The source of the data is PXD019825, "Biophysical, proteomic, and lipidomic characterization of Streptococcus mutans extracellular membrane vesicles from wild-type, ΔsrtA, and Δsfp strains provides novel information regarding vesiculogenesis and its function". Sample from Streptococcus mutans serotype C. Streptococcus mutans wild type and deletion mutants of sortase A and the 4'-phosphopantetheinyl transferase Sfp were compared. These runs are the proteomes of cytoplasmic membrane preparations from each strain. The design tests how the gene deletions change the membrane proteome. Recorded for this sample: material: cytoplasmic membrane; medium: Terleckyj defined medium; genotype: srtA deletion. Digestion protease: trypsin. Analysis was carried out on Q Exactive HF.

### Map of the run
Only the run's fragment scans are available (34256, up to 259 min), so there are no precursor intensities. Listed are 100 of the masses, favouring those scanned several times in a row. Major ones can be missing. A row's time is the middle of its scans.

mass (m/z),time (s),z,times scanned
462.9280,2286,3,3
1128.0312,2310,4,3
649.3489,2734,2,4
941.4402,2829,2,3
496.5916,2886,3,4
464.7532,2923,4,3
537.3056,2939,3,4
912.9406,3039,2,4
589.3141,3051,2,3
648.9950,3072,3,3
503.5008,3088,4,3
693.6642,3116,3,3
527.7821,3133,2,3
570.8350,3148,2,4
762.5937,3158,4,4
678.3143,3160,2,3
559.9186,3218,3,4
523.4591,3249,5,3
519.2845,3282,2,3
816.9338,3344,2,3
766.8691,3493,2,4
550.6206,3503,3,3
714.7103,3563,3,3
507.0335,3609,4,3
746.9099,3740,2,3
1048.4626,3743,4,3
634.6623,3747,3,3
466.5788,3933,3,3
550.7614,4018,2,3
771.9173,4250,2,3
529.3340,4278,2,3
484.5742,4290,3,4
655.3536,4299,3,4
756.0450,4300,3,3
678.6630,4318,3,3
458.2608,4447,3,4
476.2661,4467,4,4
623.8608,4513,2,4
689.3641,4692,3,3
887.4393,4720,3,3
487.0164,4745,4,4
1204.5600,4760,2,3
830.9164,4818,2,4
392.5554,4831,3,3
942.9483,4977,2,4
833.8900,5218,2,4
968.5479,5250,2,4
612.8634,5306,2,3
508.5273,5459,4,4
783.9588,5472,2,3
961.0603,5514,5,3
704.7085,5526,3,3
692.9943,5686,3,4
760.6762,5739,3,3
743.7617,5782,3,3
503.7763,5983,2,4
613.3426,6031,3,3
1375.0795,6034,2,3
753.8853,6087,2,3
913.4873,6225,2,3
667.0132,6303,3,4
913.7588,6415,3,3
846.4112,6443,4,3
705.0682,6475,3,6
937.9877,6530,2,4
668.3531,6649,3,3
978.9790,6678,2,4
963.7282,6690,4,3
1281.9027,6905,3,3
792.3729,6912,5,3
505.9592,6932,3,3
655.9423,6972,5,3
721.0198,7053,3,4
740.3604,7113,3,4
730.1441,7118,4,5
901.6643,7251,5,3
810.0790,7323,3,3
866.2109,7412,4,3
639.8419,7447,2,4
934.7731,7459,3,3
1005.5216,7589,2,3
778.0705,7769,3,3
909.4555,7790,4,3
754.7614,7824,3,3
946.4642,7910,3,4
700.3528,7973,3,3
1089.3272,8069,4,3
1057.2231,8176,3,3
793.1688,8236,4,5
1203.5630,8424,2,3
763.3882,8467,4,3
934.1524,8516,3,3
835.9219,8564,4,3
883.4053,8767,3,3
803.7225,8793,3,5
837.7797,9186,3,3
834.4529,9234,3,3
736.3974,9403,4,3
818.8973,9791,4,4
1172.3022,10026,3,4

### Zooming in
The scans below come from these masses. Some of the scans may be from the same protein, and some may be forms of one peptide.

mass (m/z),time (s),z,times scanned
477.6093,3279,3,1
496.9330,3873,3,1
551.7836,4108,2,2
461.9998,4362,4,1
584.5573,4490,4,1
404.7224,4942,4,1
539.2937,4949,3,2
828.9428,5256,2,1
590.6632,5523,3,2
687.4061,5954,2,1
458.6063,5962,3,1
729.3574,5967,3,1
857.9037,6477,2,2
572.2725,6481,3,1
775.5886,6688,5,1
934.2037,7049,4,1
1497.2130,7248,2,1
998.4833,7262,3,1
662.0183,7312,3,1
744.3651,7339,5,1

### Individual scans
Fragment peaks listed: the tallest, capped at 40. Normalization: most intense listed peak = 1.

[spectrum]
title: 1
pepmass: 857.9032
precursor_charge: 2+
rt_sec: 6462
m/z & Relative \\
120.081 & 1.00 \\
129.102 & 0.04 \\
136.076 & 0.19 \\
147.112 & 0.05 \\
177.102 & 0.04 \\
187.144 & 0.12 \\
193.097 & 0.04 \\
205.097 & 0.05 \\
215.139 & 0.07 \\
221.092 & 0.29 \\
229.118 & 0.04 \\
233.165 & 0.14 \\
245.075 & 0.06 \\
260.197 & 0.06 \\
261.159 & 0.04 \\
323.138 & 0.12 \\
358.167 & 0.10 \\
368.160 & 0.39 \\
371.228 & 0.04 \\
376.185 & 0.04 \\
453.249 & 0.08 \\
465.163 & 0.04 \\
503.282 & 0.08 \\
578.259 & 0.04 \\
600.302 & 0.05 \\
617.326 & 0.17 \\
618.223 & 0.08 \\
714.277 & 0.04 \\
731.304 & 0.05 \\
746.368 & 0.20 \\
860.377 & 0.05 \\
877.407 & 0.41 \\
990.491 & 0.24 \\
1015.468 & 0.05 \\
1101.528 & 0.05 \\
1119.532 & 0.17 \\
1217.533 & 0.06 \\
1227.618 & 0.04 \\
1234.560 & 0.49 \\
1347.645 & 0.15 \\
Peptide matches:
- YGFIDEIMENNELK (prob. 99%)
From: ATP-dependent Clp protease proteolytic subunit (clpP, Q8DST7)
Assignments: F immonium 120.081, y1-H2O 129.102, Y immonium 136.076, y1 147.112, GF-CO internal 177.102, a2 193.097, GF internal 205.097, b2 221.092, ID internal 229.118, FI-CO internal 233.165, DE internal 245.075, y2 260.197, FI internal 261.159, b3 368.160, y3-H2O 371.228, FID internal 376.185, y4 503.282, b5-H2O 578.259, y5-NH3 600.302, y5 617.326, y6 746.368, y7-NH3 860.377, y7 877.407, y8 990.491, y9-H2O 1101.528, y9 1119.532, y10-NH3 1217.533, y10 1234.560, y11 1347.645

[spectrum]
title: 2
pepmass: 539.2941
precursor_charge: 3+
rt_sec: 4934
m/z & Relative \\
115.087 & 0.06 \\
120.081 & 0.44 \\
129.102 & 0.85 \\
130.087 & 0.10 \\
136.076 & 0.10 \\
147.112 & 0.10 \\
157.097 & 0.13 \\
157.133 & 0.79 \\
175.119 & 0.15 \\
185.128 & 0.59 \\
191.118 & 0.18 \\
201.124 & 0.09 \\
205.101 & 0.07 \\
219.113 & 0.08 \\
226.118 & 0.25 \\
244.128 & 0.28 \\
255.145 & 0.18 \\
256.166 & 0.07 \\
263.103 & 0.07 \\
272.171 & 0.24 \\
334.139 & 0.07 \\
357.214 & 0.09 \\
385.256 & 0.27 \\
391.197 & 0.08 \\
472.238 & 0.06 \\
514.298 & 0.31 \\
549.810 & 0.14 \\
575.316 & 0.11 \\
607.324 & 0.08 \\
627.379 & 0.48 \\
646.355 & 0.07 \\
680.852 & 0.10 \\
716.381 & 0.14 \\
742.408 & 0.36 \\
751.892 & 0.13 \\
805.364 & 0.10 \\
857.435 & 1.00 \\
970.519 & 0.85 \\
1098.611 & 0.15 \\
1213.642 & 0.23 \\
Peptide matches:
- LAAFDKIDDLELPR (prob. 99%)
From: ABC transporter, membrane protein (SMU_248, Q8DW31)
Assignments: F immonium 120.081, a2 157.133, y1 175.119, b2 185.128, AF-CO internal 191.118, AF internal 219.113, DK internal 244.128, y2-NH3 255.145, b3 256.166, FD internal 263.103, y2 272.171, AFD internal 334.139, DKI internal 357.214, y3 385.256, FDK internal 391.197, DKID internal 472.238, y4 514.298, y9++ 549.810, y10++ 607.324, y5 627.379, b6 646.355, y11++ 680.852, y12++ 716.381, y6 742.408, y13++ 751.892, y7 857.435, y8 970.519, y9 1098.611, y10 1213.642

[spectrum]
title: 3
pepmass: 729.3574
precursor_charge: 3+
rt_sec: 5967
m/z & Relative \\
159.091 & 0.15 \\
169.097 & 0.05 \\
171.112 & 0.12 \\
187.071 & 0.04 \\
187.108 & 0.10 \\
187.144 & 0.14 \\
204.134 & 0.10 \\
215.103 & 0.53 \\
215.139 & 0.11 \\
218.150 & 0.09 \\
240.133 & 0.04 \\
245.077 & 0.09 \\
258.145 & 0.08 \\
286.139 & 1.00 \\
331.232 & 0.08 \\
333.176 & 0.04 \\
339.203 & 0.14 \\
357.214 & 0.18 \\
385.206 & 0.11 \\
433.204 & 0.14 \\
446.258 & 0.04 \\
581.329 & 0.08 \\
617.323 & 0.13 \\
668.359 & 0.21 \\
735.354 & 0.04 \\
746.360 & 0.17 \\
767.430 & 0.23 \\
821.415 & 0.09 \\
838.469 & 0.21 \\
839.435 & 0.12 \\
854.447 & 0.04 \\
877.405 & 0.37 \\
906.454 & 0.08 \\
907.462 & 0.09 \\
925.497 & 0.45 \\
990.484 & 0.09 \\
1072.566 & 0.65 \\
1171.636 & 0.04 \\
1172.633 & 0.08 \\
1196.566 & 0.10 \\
Relative to scan 1, this peptide measures about 471.26 Da heavier. Recurring here: scan 1's y5, y6, y7 and y8. Moved by the same mass: scan 1's b3 to 839.435 (b7 here).
Peptide matches:
- ETLKYGFIDEIMENNELK (prob. 90%)
From: ATP-dependent Clp protease proteolytic subunit (clpP, Q8DST7)
Assignments: y5 617.323, y6 746.360, b7-H2O 821.415, b7 839.435, y7 877.405, y8 990.484, b10 1196.566

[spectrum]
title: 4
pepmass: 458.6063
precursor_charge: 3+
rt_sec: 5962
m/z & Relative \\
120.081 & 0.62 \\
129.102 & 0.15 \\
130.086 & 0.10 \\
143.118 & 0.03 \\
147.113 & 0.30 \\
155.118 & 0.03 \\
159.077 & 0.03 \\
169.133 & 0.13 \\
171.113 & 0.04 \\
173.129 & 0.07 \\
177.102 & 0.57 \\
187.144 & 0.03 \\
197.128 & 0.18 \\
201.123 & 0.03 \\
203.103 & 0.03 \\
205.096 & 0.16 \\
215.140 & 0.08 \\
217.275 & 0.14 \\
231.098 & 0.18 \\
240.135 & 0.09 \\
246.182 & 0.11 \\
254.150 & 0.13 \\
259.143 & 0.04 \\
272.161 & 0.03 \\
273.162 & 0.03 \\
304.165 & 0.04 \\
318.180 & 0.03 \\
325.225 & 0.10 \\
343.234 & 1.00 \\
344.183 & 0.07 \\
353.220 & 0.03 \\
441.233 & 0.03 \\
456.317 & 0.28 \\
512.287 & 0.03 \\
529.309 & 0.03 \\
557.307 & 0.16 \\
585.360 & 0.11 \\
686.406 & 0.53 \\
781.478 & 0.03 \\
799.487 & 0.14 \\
Peptide matches:
- GFLGTVITEIPVK (prob. 99%)
From: ABC transporter, membrane protein (SMU_248, Q8DW31)
Assignments: F immonium 120.081, y1-H2O 129.102, y1-NH3 130.086, LG-CO internal 143.118, y1 147.113, GT internal 159.077, PV-CO internal 169.133, LG internal 171.113, TV-CO internal 173.129, a2 177.102, IT-CO internal 187.144, PV internal 197.128, TV internal 201.123, TE-CO internal 203.103, b2 205.096, IT internal 215.140, TE internal 231.098, y2 246.182, LGT-H2O internal 254.150, LGT internal 272.161, b3 318.180, y3-H2O 325.225, y3 343.234, ITE internal 344.183, TEIP internal 441.233, y4 456.317, b6-H2O 557.307, y5 585.360, y6 686.406, y7-H2O 781.478, y7 799.487

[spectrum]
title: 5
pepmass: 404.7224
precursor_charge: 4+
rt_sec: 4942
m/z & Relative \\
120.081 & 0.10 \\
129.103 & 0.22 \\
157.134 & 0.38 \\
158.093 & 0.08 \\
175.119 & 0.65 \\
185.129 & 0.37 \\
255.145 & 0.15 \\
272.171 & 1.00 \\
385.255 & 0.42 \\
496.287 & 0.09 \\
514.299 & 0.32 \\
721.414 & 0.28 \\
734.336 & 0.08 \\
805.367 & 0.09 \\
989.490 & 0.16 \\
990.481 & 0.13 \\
The same neutral mass as scan 2, at another charge and at about the same time. Shared peaks include scan 2's b2, y1, y2, y3 and y4.
Peptide matches:
- LAAFDKIDDLELPR (prob. 90%)
From: ABC transporter, membrane protein (SMU_248, Q8DW31)
Assignments: F immonium 120.081, a2 157.134, y1-NH3 158.093, y1 175.119, b2 185.129, y2-NH3 255.145, y2 272.171, y3 385.255, y4-H2O 496.287, y4 514.299, b9 989.490

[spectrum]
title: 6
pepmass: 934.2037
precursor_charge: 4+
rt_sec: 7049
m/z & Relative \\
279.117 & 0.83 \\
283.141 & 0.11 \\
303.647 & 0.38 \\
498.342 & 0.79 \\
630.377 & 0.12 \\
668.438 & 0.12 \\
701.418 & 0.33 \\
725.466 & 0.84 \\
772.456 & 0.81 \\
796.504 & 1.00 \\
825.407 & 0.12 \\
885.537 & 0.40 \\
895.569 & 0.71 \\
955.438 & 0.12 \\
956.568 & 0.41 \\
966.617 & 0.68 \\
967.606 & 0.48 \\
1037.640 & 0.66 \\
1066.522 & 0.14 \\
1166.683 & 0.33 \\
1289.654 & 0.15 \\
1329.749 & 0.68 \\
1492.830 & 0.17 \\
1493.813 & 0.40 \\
Peptide matches:
- FMLPNAEYLIHQPM(+15.99)GGTGGGTQQSDMAIAAEQLLK (prob. 45%)
- FMLPNAEYLIHQPMGGTGGGTQQSDM(+15.99)AIAAEQLLK (prob. 5%)
- other (prob. 50%)
The peaks do not settle the modification site.
From: ATP-dependent Clp protease proteolytic subunit (clpP, Q8DST7), if the peptide is right
Assignments (best match): b2 279.117, PNA internal 283.141, y5 630.377, y6 701.418, y7 772.456, y8 885.537, y9 956.568, y12 1289.654
Looks chimeric with: GVAFYYEAAVAGGIPILR [z=2] - y6 668.438, y7 725.466, y8 796.504, y9 895.569, y11 1037.640, y12 1166.683, y13 1329.749

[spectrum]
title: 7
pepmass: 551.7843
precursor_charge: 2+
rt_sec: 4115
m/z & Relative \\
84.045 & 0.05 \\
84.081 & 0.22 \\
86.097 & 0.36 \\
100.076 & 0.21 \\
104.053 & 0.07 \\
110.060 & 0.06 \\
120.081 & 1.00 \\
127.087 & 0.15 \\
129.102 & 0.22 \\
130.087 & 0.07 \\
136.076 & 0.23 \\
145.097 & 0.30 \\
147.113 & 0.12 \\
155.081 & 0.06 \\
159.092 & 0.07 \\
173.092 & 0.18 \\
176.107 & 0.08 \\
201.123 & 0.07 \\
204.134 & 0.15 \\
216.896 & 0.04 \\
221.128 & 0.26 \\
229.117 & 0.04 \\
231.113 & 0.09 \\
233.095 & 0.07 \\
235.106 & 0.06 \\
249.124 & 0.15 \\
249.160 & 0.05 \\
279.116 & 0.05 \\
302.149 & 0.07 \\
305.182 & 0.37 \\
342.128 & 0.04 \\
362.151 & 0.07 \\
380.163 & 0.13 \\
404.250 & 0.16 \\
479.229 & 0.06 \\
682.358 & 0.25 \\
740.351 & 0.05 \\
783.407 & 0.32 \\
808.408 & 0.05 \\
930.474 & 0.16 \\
Peptide matches:
- ATFTMFVTGK (prob. 99%)
From: PaaI family thioesterase (IGS65_004140, A0AAX1K4K6)
Assignments: K-NH3 immonium 84.081, M immonium 104.053, F immonium 120.081, y1-H2O 129.102, y1-NH3 130.087, a2 145.097, y1 147.113, b2-H2O 155.081, b2 173.092, VT internal 201.123, y2 204.134, TF-CO internal 221.128, TF-H2O internal 231.113, TM internal 233.095, TF internal 249.124, MF internal 279.116, b3-H2O 302.149, y3 305.182, FTM-H2O internal 362.151, FTM internal 380.163, y4 404.250, TMFV internal 479.229, y6 682.358, y7 783.407, y8 930.474

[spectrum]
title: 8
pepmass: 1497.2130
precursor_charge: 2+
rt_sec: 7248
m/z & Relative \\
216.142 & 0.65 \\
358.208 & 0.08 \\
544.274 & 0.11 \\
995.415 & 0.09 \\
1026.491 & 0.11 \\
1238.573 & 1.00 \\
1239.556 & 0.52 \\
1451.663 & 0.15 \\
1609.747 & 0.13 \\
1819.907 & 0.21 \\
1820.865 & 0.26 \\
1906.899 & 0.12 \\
Peptide matches:
- WNLGDGTITESPISANVPDFTSFGENPK (prob. 90%)
From: ABC transporter, membrane protein (SMU_248, Q8DW31)
Assignments: y3 358.208, y5 544.274, y9 1026.491, y11 1238.573, y13 1451.663, y15 1609.747, y17 1819.907, y18 1906.899

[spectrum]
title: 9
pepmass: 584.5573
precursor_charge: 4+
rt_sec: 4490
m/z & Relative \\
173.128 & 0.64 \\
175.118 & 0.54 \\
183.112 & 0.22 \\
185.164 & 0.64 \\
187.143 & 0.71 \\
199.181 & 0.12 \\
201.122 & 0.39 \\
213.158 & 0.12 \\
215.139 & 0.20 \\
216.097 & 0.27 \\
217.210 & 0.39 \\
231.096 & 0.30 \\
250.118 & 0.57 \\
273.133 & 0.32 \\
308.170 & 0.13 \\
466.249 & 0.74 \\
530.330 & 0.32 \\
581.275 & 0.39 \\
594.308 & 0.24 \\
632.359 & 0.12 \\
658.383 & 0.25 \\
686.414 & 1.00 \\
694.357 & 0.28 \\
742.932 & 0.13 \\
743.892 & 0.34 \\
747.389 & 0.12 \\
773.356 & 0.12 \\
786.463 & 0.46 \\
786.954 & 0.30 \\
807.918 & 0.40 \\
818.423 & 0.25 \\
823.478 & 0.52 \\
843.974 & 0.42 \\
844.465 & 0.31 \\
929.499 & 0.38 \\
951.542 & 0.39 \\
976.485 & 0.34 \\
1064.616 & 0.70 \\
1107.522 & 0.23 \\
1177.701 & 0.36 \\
Peptide matches:
- VTNYGNN(+0.98)SIGHILQHGVILER (prob. 70%)
- VTNYGN(+0.98)NSIGHILQHGVILER (prob. 20%)
The peaks do not settle the modification site.
From: ABC transporter, membrane protein (SMU_248, Q8DW31)
Assignments (best match): a2 173.128, y1 175.118, b2-H2O 183.112, VI-CO internal 185.164, b2 201.122, VI internal 213.158, TN internal 216.097, IGH internal 308.170, y4 530.330, y6 686.414, y13++ 742.932, y14++ 786.463, y7 823.478, y15++ 843.974, y17++ 929.499, y8 951.542, y9 1064.616, y10 1177.701

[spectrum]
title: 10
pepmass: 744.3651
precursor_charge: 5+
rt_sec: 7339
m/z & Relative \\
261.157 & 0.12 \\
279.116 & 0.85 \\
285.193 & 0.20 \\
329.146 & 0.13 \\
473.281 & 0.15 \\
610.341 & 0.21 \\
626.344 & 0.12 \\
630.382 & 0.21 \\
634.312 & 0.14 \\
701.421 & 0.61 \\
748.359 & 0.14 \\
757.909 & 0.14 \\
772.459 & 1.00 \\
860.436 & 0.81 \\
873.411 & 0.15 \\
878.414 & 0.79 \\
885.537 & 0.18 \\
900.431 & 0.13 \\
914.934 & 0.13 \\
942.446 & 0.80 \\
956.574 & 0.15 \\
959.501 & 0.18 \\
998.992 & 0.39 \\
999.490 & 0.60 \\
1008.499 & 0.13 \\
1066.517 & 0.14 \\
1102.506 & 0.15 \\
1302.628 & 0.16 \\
Peptide matches:
- FMLPNAEYLIHQPMGGTGGGTQQSDMAIAAEQLLK (prob. 60%)
- other (prob. 40%)
From: ATP-dependent Clp protease proteolytic subunit (clpP, Q8DST7), if the peptide is right
Assignments: b2 279.116, AEQ internal 329.146, y5 630.382, y6 701.421, y7 772.459, y8 885.537, b16++ 900.431, b17-NH3++ 942.446, y9 956.574, b19-H2O++ 998.992, b19-H2O++ M+1 999.490, y21-NH3++ 1008.499

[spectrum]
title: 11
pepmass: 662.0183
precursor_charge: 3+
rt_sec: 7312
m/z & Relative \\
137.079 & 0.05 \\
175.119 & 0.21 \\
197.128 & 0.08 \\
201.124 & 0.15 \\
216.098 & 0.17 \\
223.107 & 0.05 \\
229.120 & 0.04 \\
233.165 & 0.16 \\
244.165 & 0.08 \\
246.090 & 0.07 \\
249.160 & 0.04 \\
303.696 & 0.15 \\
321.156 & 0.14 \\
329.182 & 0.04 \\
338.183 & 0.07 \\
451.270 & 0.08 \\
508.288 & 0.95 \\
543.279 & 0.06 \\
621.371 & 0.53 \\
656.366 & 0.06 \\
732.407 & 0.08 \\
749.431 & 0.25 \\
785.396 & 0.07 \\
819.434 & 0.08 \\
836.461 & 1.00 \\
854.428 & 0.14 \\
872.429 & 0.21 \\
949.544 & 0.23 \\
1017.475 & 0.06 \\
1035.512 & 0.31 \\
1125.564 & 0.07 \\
Peptide matches:
- ADLKDLESYISQIGLYR (prob. 99%)
From: Endonuclease III (nth, A0AAX1K389)
Assignments: y1 175.119, IS internal 201.124, SQ internal 216.098, DL internal 229.120, y2-NH3 321.156, ISQ internal 329.182, y2 338.183, y3 451.270, y4 508.288, b5 543.279, y5 621.371, b6 656.366, y6-NH3 732.407, y6 749.431, b7 785.396, y7-NH3 819.434, y7 836.461, b8-H2O 854.428, b8 872.429, y8 949.544, b9-H2O 1017.475, b9 1035.512

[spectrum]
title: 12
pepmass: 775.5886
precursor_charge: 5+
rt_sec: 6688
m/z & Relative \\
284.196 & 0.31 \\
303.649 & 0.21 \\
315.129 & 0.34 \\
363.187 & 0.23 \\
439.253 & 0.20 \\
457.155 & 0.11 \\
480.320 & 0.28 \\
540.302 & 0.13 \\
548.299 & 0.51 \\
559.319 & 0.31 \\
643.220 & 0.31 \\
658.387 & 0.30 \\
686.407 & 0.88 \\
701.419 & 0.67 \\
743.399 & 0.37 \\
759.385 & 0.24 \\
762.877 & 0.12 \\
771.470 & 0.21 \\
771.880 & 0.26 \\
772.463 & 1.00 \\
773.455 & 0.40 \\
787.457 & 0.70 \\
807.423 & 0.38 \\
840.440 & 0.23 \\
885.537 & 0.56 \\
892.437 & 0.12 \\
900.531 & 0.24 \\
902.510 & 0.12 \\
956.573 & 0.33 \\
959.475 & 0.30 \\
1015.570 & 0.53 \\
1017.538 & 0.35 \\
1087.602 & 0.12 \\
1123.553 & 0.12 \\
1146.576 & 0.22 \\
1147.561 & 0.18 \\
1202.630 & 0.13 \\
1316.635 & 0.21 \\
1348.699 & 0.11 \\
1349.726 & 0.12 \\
Peptide matches:
- RFMLPNAEYLIHQPMGGTGGGTQQSDMAIAAEQLLK (prob. 90%)
From: ATP-dependent Clp protease proteolytic subunit (clpP, Q8DST7)
Assignments: NAE internal 315.129, b4 548.299, y6 701.419, b12++ 743.399, b6 759.385, y7 772.463, b13++ 807.423, y8 885.537, y9 956.573, b8 959.475, y10 1087.602, y11 1202.630, b11 1348.699
Looks chimeric with: VLALTIGNPEDDADITPLIDTK [z=3] - b3 284.196, y3 363.187, y6 686.407, y7 787.457, y8 900.531

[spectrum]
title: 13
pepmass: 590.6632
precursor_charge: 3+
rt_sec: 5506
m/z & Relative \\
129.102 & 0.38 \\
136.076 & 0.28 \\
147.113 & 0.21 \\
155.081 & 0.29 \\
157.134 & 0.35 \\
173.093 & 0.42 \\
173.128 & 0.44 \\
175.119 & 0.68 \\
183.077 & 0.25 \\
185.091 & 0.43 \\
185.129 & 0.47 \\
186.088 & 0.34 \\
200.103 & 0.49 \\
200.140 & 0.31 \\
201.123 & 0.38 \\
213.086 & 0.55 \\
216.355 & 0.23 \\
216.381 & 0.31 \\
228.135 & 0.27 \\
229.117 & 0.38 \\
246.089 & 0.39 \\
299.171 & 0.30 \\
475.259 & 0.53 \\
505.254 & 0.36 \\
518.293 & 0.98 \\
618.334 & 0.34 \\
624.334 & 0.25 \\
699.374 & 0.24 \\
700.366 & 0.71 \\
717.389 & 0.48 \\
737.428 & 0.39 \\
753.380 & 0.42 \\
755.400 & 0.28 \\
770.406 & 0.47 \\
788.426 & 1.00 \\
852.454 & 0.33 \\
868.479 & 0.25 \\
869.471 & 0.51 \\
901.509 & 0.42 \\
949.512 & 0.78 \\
Peptide matches:
- ATANIAVEVLAQAGSQVK (prob. 90%)
From: ABC transporter, membrane protein (SMU_248, Q8DW31)
Assignments: y1-H2O 129.102, y1 147.113, b2-H2O 155.081, b2 173.093, ANI internal 299.171, y5 518.293, b7-NH3 624.334, y7-H2O 699.374, y7-NH3 700.366, y7 717.389, b8-NH3 753.380, b8 770.406, y8 788.426, b9 869.471, y9 901.509

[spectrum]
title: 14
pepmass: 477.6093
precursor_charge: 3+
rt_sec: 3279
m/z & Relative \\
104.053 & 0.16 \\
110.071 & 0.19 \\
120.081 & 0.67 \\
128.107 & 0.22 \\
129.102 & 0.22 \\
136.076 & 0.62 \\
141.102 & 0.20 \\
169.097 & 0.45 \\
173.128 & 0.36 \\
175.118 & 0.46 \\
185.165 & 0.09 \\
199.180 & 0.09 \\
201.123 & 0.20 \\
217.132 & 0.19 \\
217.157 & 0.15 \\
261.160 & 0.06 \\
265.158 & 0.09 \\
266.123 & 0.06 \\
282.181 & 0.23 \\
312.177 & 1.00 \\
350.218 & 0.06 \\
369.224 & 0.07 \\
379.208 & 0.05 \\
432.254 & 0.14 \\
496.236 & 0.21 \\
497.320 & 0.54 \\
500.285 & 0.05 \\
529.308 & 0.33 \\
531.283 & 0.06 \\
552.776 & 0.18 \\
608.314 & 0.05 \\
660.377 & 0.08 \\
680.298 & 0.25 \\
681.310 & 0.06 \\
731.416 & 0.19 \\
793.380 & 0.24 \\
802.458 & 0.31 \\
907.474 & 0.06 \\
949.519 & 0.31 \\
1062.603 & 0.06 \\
Peptide matches:
- VTPALFAAYPRPK (prob. 99%)
From: Endonuclease III (nth, A0AAX1K389)
Assignments: F immonium 120.081, y1-H2O 129.102, Y immonium 136.076, a2 173.128, b2 201.123, PAL internal 282.181, y4 497.320, PALFA internal 500.285, y5 660.377, y6 731.416, y7 802.458, y8 949.519, y9 1062.603

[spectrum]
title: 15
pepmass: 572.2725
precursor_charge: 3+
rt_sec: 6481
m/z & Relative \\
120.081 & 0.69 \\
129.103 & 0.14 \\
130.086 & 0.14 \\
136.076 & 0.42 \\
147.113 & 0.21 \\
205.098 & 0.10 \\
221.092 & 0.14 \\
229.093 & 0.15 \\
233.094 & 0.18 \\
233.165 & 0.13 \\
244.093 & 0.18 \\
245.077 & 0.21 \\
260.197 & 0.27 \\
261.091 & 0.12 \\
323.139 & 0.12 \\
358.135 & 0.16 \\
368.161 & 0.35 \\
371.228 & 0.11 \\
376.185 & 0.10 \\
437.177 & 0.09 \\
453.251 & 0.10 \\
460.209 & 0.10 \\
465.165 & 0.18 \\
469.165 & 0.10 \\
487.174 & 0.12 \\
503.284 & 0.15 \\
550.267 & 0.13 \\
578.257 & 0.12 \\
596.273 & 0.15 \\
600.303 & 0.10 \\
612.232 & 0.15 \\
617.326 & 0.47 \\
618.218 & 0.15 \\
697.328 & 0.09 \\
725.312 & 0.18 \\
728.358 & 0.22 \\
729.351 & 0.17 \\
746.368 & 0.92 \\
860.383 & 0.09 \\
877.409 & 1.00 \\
The same neutral mass as scan 1, at another charge and at about the same time. Recurring here: scan 1's b2, b3, y1, y2, y4, y5, y6 and y7.
Peptide matches:
- YGFIDEIMENNELK (prob. 99%)
From: ATP-dependent Clp protease proteolytic subunit (clpP, Q8DST7)
Assignments: F immonium 120.081, y1-H2O 129.103, y1-NH3 130.086, Y immonium 136.076, y1 147.113, GF internal 205.098, b2 221.092, NN internal 229.093, ME-CO internal 233.094, EN internal 244.093, DE internal 245.077, y2 260.197, ME internal 261.091, ENN internal 358.135, b3 368.161, y3-H2O 371.228, FID internal 376.185, y4 503.284, b5-H2O 578.257, b5 596.273, y5-NH3 600.303, y5 617.326, b6 725.312, y6-H2O 728.358, y6 746.368, y7-NH3 860.383, y7 877.409

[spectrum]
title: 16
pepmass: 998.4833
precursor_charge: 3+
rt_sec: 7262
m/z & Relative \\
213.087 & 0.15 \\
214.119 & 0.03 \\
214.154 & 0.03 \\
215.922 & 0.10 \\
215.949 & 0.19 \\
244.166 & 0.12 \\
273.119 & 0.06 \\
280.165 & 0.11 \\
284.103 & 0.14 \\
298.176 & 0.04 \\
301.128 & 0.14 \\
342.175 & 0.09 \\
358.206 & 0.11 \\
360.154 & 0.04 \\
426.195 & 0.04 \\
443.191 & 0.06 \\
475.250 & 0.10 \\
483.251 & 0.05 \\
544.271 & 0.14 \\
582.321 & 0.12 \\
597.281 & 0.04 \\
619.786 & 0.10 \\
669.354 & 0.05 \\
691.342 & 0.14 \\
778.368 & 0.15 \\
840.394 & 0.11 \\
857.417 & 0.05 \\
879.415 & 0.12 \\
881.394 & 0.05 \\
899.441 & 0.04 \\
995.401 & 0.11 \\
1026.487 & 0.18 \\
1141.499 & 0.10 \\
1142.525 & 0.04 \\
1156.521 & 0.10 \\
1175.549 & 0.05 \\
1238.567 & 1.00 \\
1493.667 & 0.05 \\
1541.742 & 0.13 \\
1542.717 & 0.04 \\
The same neutral mass as scan 8, in a different charge state and at about the same time. Shared peaks include that scan's y3, y5, y9 and y11.
Peptide matches:
- WNLGDGTITESPISANVPDFTSFGENPK (prob. 90%)
From: ABC transporter, membrane protein (SMU_248, Q8DW31)
Assignments: PD internal 213.087, NV internal 214.119, y2 244.166, SAN internal 273.119, SPI-H2O internal 280.165, b2-NH3 284.103, SPI internal 298.176, b2 301.128, y3 358.206, PDF internal 360.154, NVPD internal 426.195, PISAN internal 483.251, y5 544.271, PISANV internal 582.321, y11++ 619.786, y6 691.342, y7 778.368, b8-NH3 840.394, b8 857.417, y8 879.415, y9 1026.487, y10 1141.499, b11-H2O 1156.521, y11 1238.567, b15 1542.717

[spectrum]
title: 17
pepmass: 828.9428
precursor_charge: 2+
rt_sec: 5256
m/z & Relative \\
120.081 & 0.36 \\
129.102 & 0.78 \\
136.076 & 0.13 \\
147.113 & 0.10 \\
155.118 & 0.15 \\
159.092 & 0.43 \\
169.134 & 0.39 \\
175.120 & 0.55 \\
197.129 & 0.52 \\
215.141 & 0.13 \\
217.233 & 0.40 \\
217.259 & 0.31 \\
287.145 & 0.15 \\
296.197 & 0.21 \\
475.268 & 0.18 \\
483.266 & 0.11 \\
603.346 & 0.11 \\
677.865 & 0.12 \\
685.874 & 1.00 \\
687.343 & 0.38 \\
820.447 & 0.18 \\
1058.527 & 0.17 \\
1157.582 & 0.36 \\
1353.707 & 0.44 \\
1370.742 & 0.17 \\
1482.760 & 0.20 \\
Peptide matches:
- (+42.01)-MIPVVIEQTSRGER (prob. 90%)
From: ATP-dependent Clp protease proteolytic subunit (clpP, Q8DST7)
Assignments: PV-CO internal 169.134, y1 175.120, PV internal 197.129, b2 287.145, PVV internal 296.197, b4 483.266, y12++ 685.874, y6-H2O 687.343, y9-NH3 1058.527, y10-NH3 1157.582, b12 1353.707, y12 1370.742, b13 1482.760

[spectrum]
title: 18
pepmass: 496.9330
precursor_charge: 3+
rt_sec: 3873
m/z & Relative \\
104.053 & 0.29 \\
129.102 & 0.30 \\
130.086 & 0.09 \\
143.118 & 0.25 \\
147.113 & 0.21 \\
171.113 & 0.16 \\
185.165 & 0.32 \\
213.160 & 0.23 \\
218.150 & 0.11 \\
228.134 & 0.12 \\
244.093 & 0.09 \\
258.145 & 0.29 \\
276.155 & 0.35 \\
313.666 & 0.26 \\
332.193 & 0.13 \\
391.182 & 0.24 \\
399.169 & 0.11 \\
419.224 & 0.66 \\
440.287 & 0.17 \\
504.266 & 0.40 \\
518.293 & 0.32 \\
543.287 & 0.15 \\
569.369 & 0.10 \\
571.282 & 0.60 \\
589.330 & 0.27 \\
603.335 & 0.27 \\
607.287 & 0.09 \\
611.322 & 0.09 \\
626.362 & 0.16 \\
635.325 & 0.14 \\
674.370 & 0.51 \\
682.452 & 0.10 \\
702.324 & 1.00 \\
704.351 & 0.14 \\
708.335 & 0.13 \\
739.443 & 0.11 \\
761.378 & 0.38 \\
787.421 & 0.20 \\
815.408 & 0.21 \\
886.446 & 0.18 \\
Peptide matches:
- AVRDEMIAVLDEK (prob. 90%)
From: ABC transporter, membrane protein (SMU_248, Q8DW31)
Assignments: M immonium 104.053, y1-H2O 129.102, y1-NH3 130.086, a2 143.118, y1 147.113, b2 171.113, y2-H2O 258.145, y2 276.155, y3 391.182, y4 504.266, a5 543.287, b5 571.282, y5 603.335, y6 674.370, b6 702.324, b7 815.408, b8 886.446
Looks chimeric with: IVLNMGVGDAVSNAK [z=3] - b2 213.160, y2 218.150, y3 332.193, y4 419.224, b4 440.287, y5 518.293, y6 589.330, y8 761.378

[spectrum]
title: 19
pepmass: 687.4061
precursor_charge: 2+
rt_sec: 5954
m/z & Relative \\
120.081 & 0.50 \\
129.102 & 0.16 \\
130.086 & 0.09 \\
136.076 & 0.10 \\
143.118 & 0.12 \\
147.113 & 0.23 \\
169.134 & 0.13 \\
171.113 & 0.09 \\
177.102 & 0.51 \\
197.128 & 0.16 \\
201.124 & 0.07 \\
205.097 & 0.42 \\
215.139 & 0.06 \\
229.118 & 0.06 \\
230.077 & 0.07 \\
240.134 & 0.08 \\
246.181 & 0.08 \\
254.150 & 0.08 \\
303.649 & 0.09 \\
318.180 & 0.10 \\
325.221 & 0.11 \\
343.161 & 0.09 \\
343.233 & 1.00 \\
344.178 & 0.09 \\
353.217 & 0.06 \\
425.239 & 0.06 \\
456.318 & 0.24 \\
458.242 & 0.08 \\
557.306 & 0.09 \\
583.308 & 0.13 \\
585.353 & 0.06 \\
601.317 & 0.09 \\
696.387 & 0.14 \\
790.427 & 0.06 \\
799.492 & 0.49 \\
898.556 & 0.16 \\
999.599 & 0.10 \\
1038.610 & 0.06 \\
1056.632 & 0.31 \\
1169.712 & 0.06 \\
Same neutral mass as scan 4, in a different charge state and at about the same time. Recurring here: that scan's b2, b3, y1, y2, y3, y4 and y7.
Peptide matches:
- GFLGTVITEIPVK (prob. 99%)
From: ABC transporter, membrane protein (SMU_248, Q8DW31)
Assignments: F immonium 120.081, y1-H2O 129.102, y1-NH3 130.086, LG-CO internal 143.118, y1 147.113, PV-CO internal 169.134, LG internal 171.113, a2 177.102, PV internal 197.128, TV internal 201.124, b2 205.097, IT internal 215.139, y2 246.181, b3 318.180, y3-H2O 325.221, y3 343.233, y4 456.318, b5-H2O 458.242, b6-H2O 557.306, y7 799.492, y8 898.556, y9 999.599, y10-H2O 1038.610, y10 1056.632, y11 1169.712

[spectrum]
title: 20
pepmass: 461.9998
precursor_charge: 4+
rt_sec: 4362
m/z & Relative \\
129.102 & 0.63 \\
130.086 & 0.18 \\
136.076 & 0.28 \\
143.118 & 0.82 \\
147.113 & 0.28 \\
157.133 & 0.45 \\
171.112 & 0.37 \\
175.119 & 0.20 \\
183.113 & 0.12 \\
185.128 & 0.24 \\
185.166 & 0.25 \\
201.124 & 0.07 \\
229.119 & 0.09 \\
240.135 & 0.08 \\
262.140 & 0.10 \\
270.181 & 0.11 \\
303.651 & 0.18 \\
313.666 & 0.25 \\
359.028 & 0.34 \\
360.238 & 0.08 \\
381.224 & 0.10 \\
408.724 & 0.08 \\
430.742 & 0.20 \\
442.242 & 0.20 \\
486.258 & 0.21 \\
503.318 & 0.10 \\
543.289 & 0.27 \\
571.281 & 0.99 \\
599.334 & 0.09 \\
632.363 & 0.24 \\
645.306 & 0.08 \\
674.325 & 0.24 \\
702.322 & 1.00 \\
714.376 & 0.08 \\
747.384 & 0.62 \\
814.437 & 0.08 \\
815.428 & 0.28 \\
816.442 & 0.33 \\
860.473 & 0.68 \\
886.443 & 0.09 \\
Compared with scan 18, the neutral mass is about 356.19 Da heavier. The peaks in common include that scan's b2, b5, b6, b8 and y1. Shifted by that mass: scan 18's y2 to 632.363 (y5 here), y3 to 747.384 (y6 here), y4 to 860.473 (y7 here).
Peptide matches:
- AVRDEMIAVLDEKLDK (prob. 99%)
From: ABC transporter, membrane protein (SMU_248, Q8DW31)
Assignments: y1-H2O 129.102, y1-NH3 130.086, a2 143.118, y1 147.113, IA-CO internal 157.133, b2 171.112, IA internal 185.128, LD-CO internal 201.124, LD internal 229.119, y2 262.140, y7++ 430.742, b4 442.242, LDEK internal 486.258, y4 503.318, a5 543.289, b5 571.281, y5 632.363, a6 674.325, b6 702.322, y6 747.384, y7 860.473, b8 886.443

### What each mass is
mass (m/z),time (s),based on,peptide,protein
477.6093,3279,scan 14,VTPALFAAYPRPK,nth
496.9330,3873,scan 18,AVRDEMIAVLDEK,"ABC transporter, membrane protein (Q8DW31)"
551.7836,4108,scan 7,ATFTMFVTGK,PaaI family thioesterase (A0AAX1K4K6)
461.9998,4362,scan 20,AVRDEMIAVLDEKLDK,"ABC transporter, membrane protein (Q8DW31)"
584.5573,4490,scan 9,VTNYGNN(+0.98)SIGHILQHGVILER (site uncertain),"ABC transporter, membrane protein (Q8DW31)"
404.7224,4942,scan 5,LAAFDKIDDLELPR,"ABC transporter, membrane protein (Q8DW31)"
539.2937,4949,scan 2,LAAFDKIDDLELPR,"ABC transporter, membrane protein (Q8DW31)"
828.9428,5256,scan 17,(+42.01)-MIPVVIEQTSRGER,clpP
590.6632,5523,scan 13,ATANIAVEVLAQAGSQVK,"ABC transporter, membrane protein (Q8DW31)"
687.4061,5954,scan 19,GFLGTVITEIPVK,"ABC transporter, membrane protein (Q8DW31)"
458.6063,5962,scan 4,GFLGTVITEIPVK,"ABC transporter, membrane protein (Q8DW31)"
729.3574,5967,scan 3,ETLKYGFIDEIMENNELK,clpP
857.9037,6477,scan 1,YGFIDEIMENNELK,clpP
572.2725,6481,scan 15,YGFIDEIMENNELK,clpP
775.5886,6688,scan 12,RFMLPNAEYLIHQPMGGTGGGTQQSDMAIAAEQLLK,clpP
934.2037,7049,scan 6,FMLPNAEYLIHQPM(+15.99)GGTGGGTQQSDMAIAAEQLLK (only a guess),"clpP, if the peptide is right"
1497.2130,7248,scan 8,WNLGDGTITESPISANVPDFTSFGENPK,"ABC transporter, membrane protein (Q8DW31)"
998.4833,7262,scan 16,WNLGDGTITESPISANVPDFTSFGENPK,"ABC transporter, membrane protein (Q8DW31)"
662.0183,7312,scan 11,ADLKDLESYISQIGLYR,nth
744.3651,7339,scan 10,FMLPNAEYLIHQPMGGTGGGTQQSDMAIAAEQLLK (uncertain),"clpP, if the peptide is right"

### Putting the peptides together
- Scans 1, 3, 12, 15 and 17: 4 peptides of ATP-dependent Clp protease proteolytic subunit (clpP, Q8DST7). These scans cover residues 1-14, 110-145 and 179-196 of its 196 residues. Scans 6 and 10 may belong here too.
- Scans 2, 4, 5, 8, 9, 13, 16, 18, 19 and 20: 7 peptides of ABC transporter, membrane protein (SMU_248, Q8DW31). These scans cover residues 24-37, 46-73, 196-213, 287-307 and 391-419 of its 420 residues.
- Scans 11 and 14: 2 peptides of Endonuclease III (nth, A0AAX1K389). These scans cover residues 52-64 and 69-85 of its 207 residues.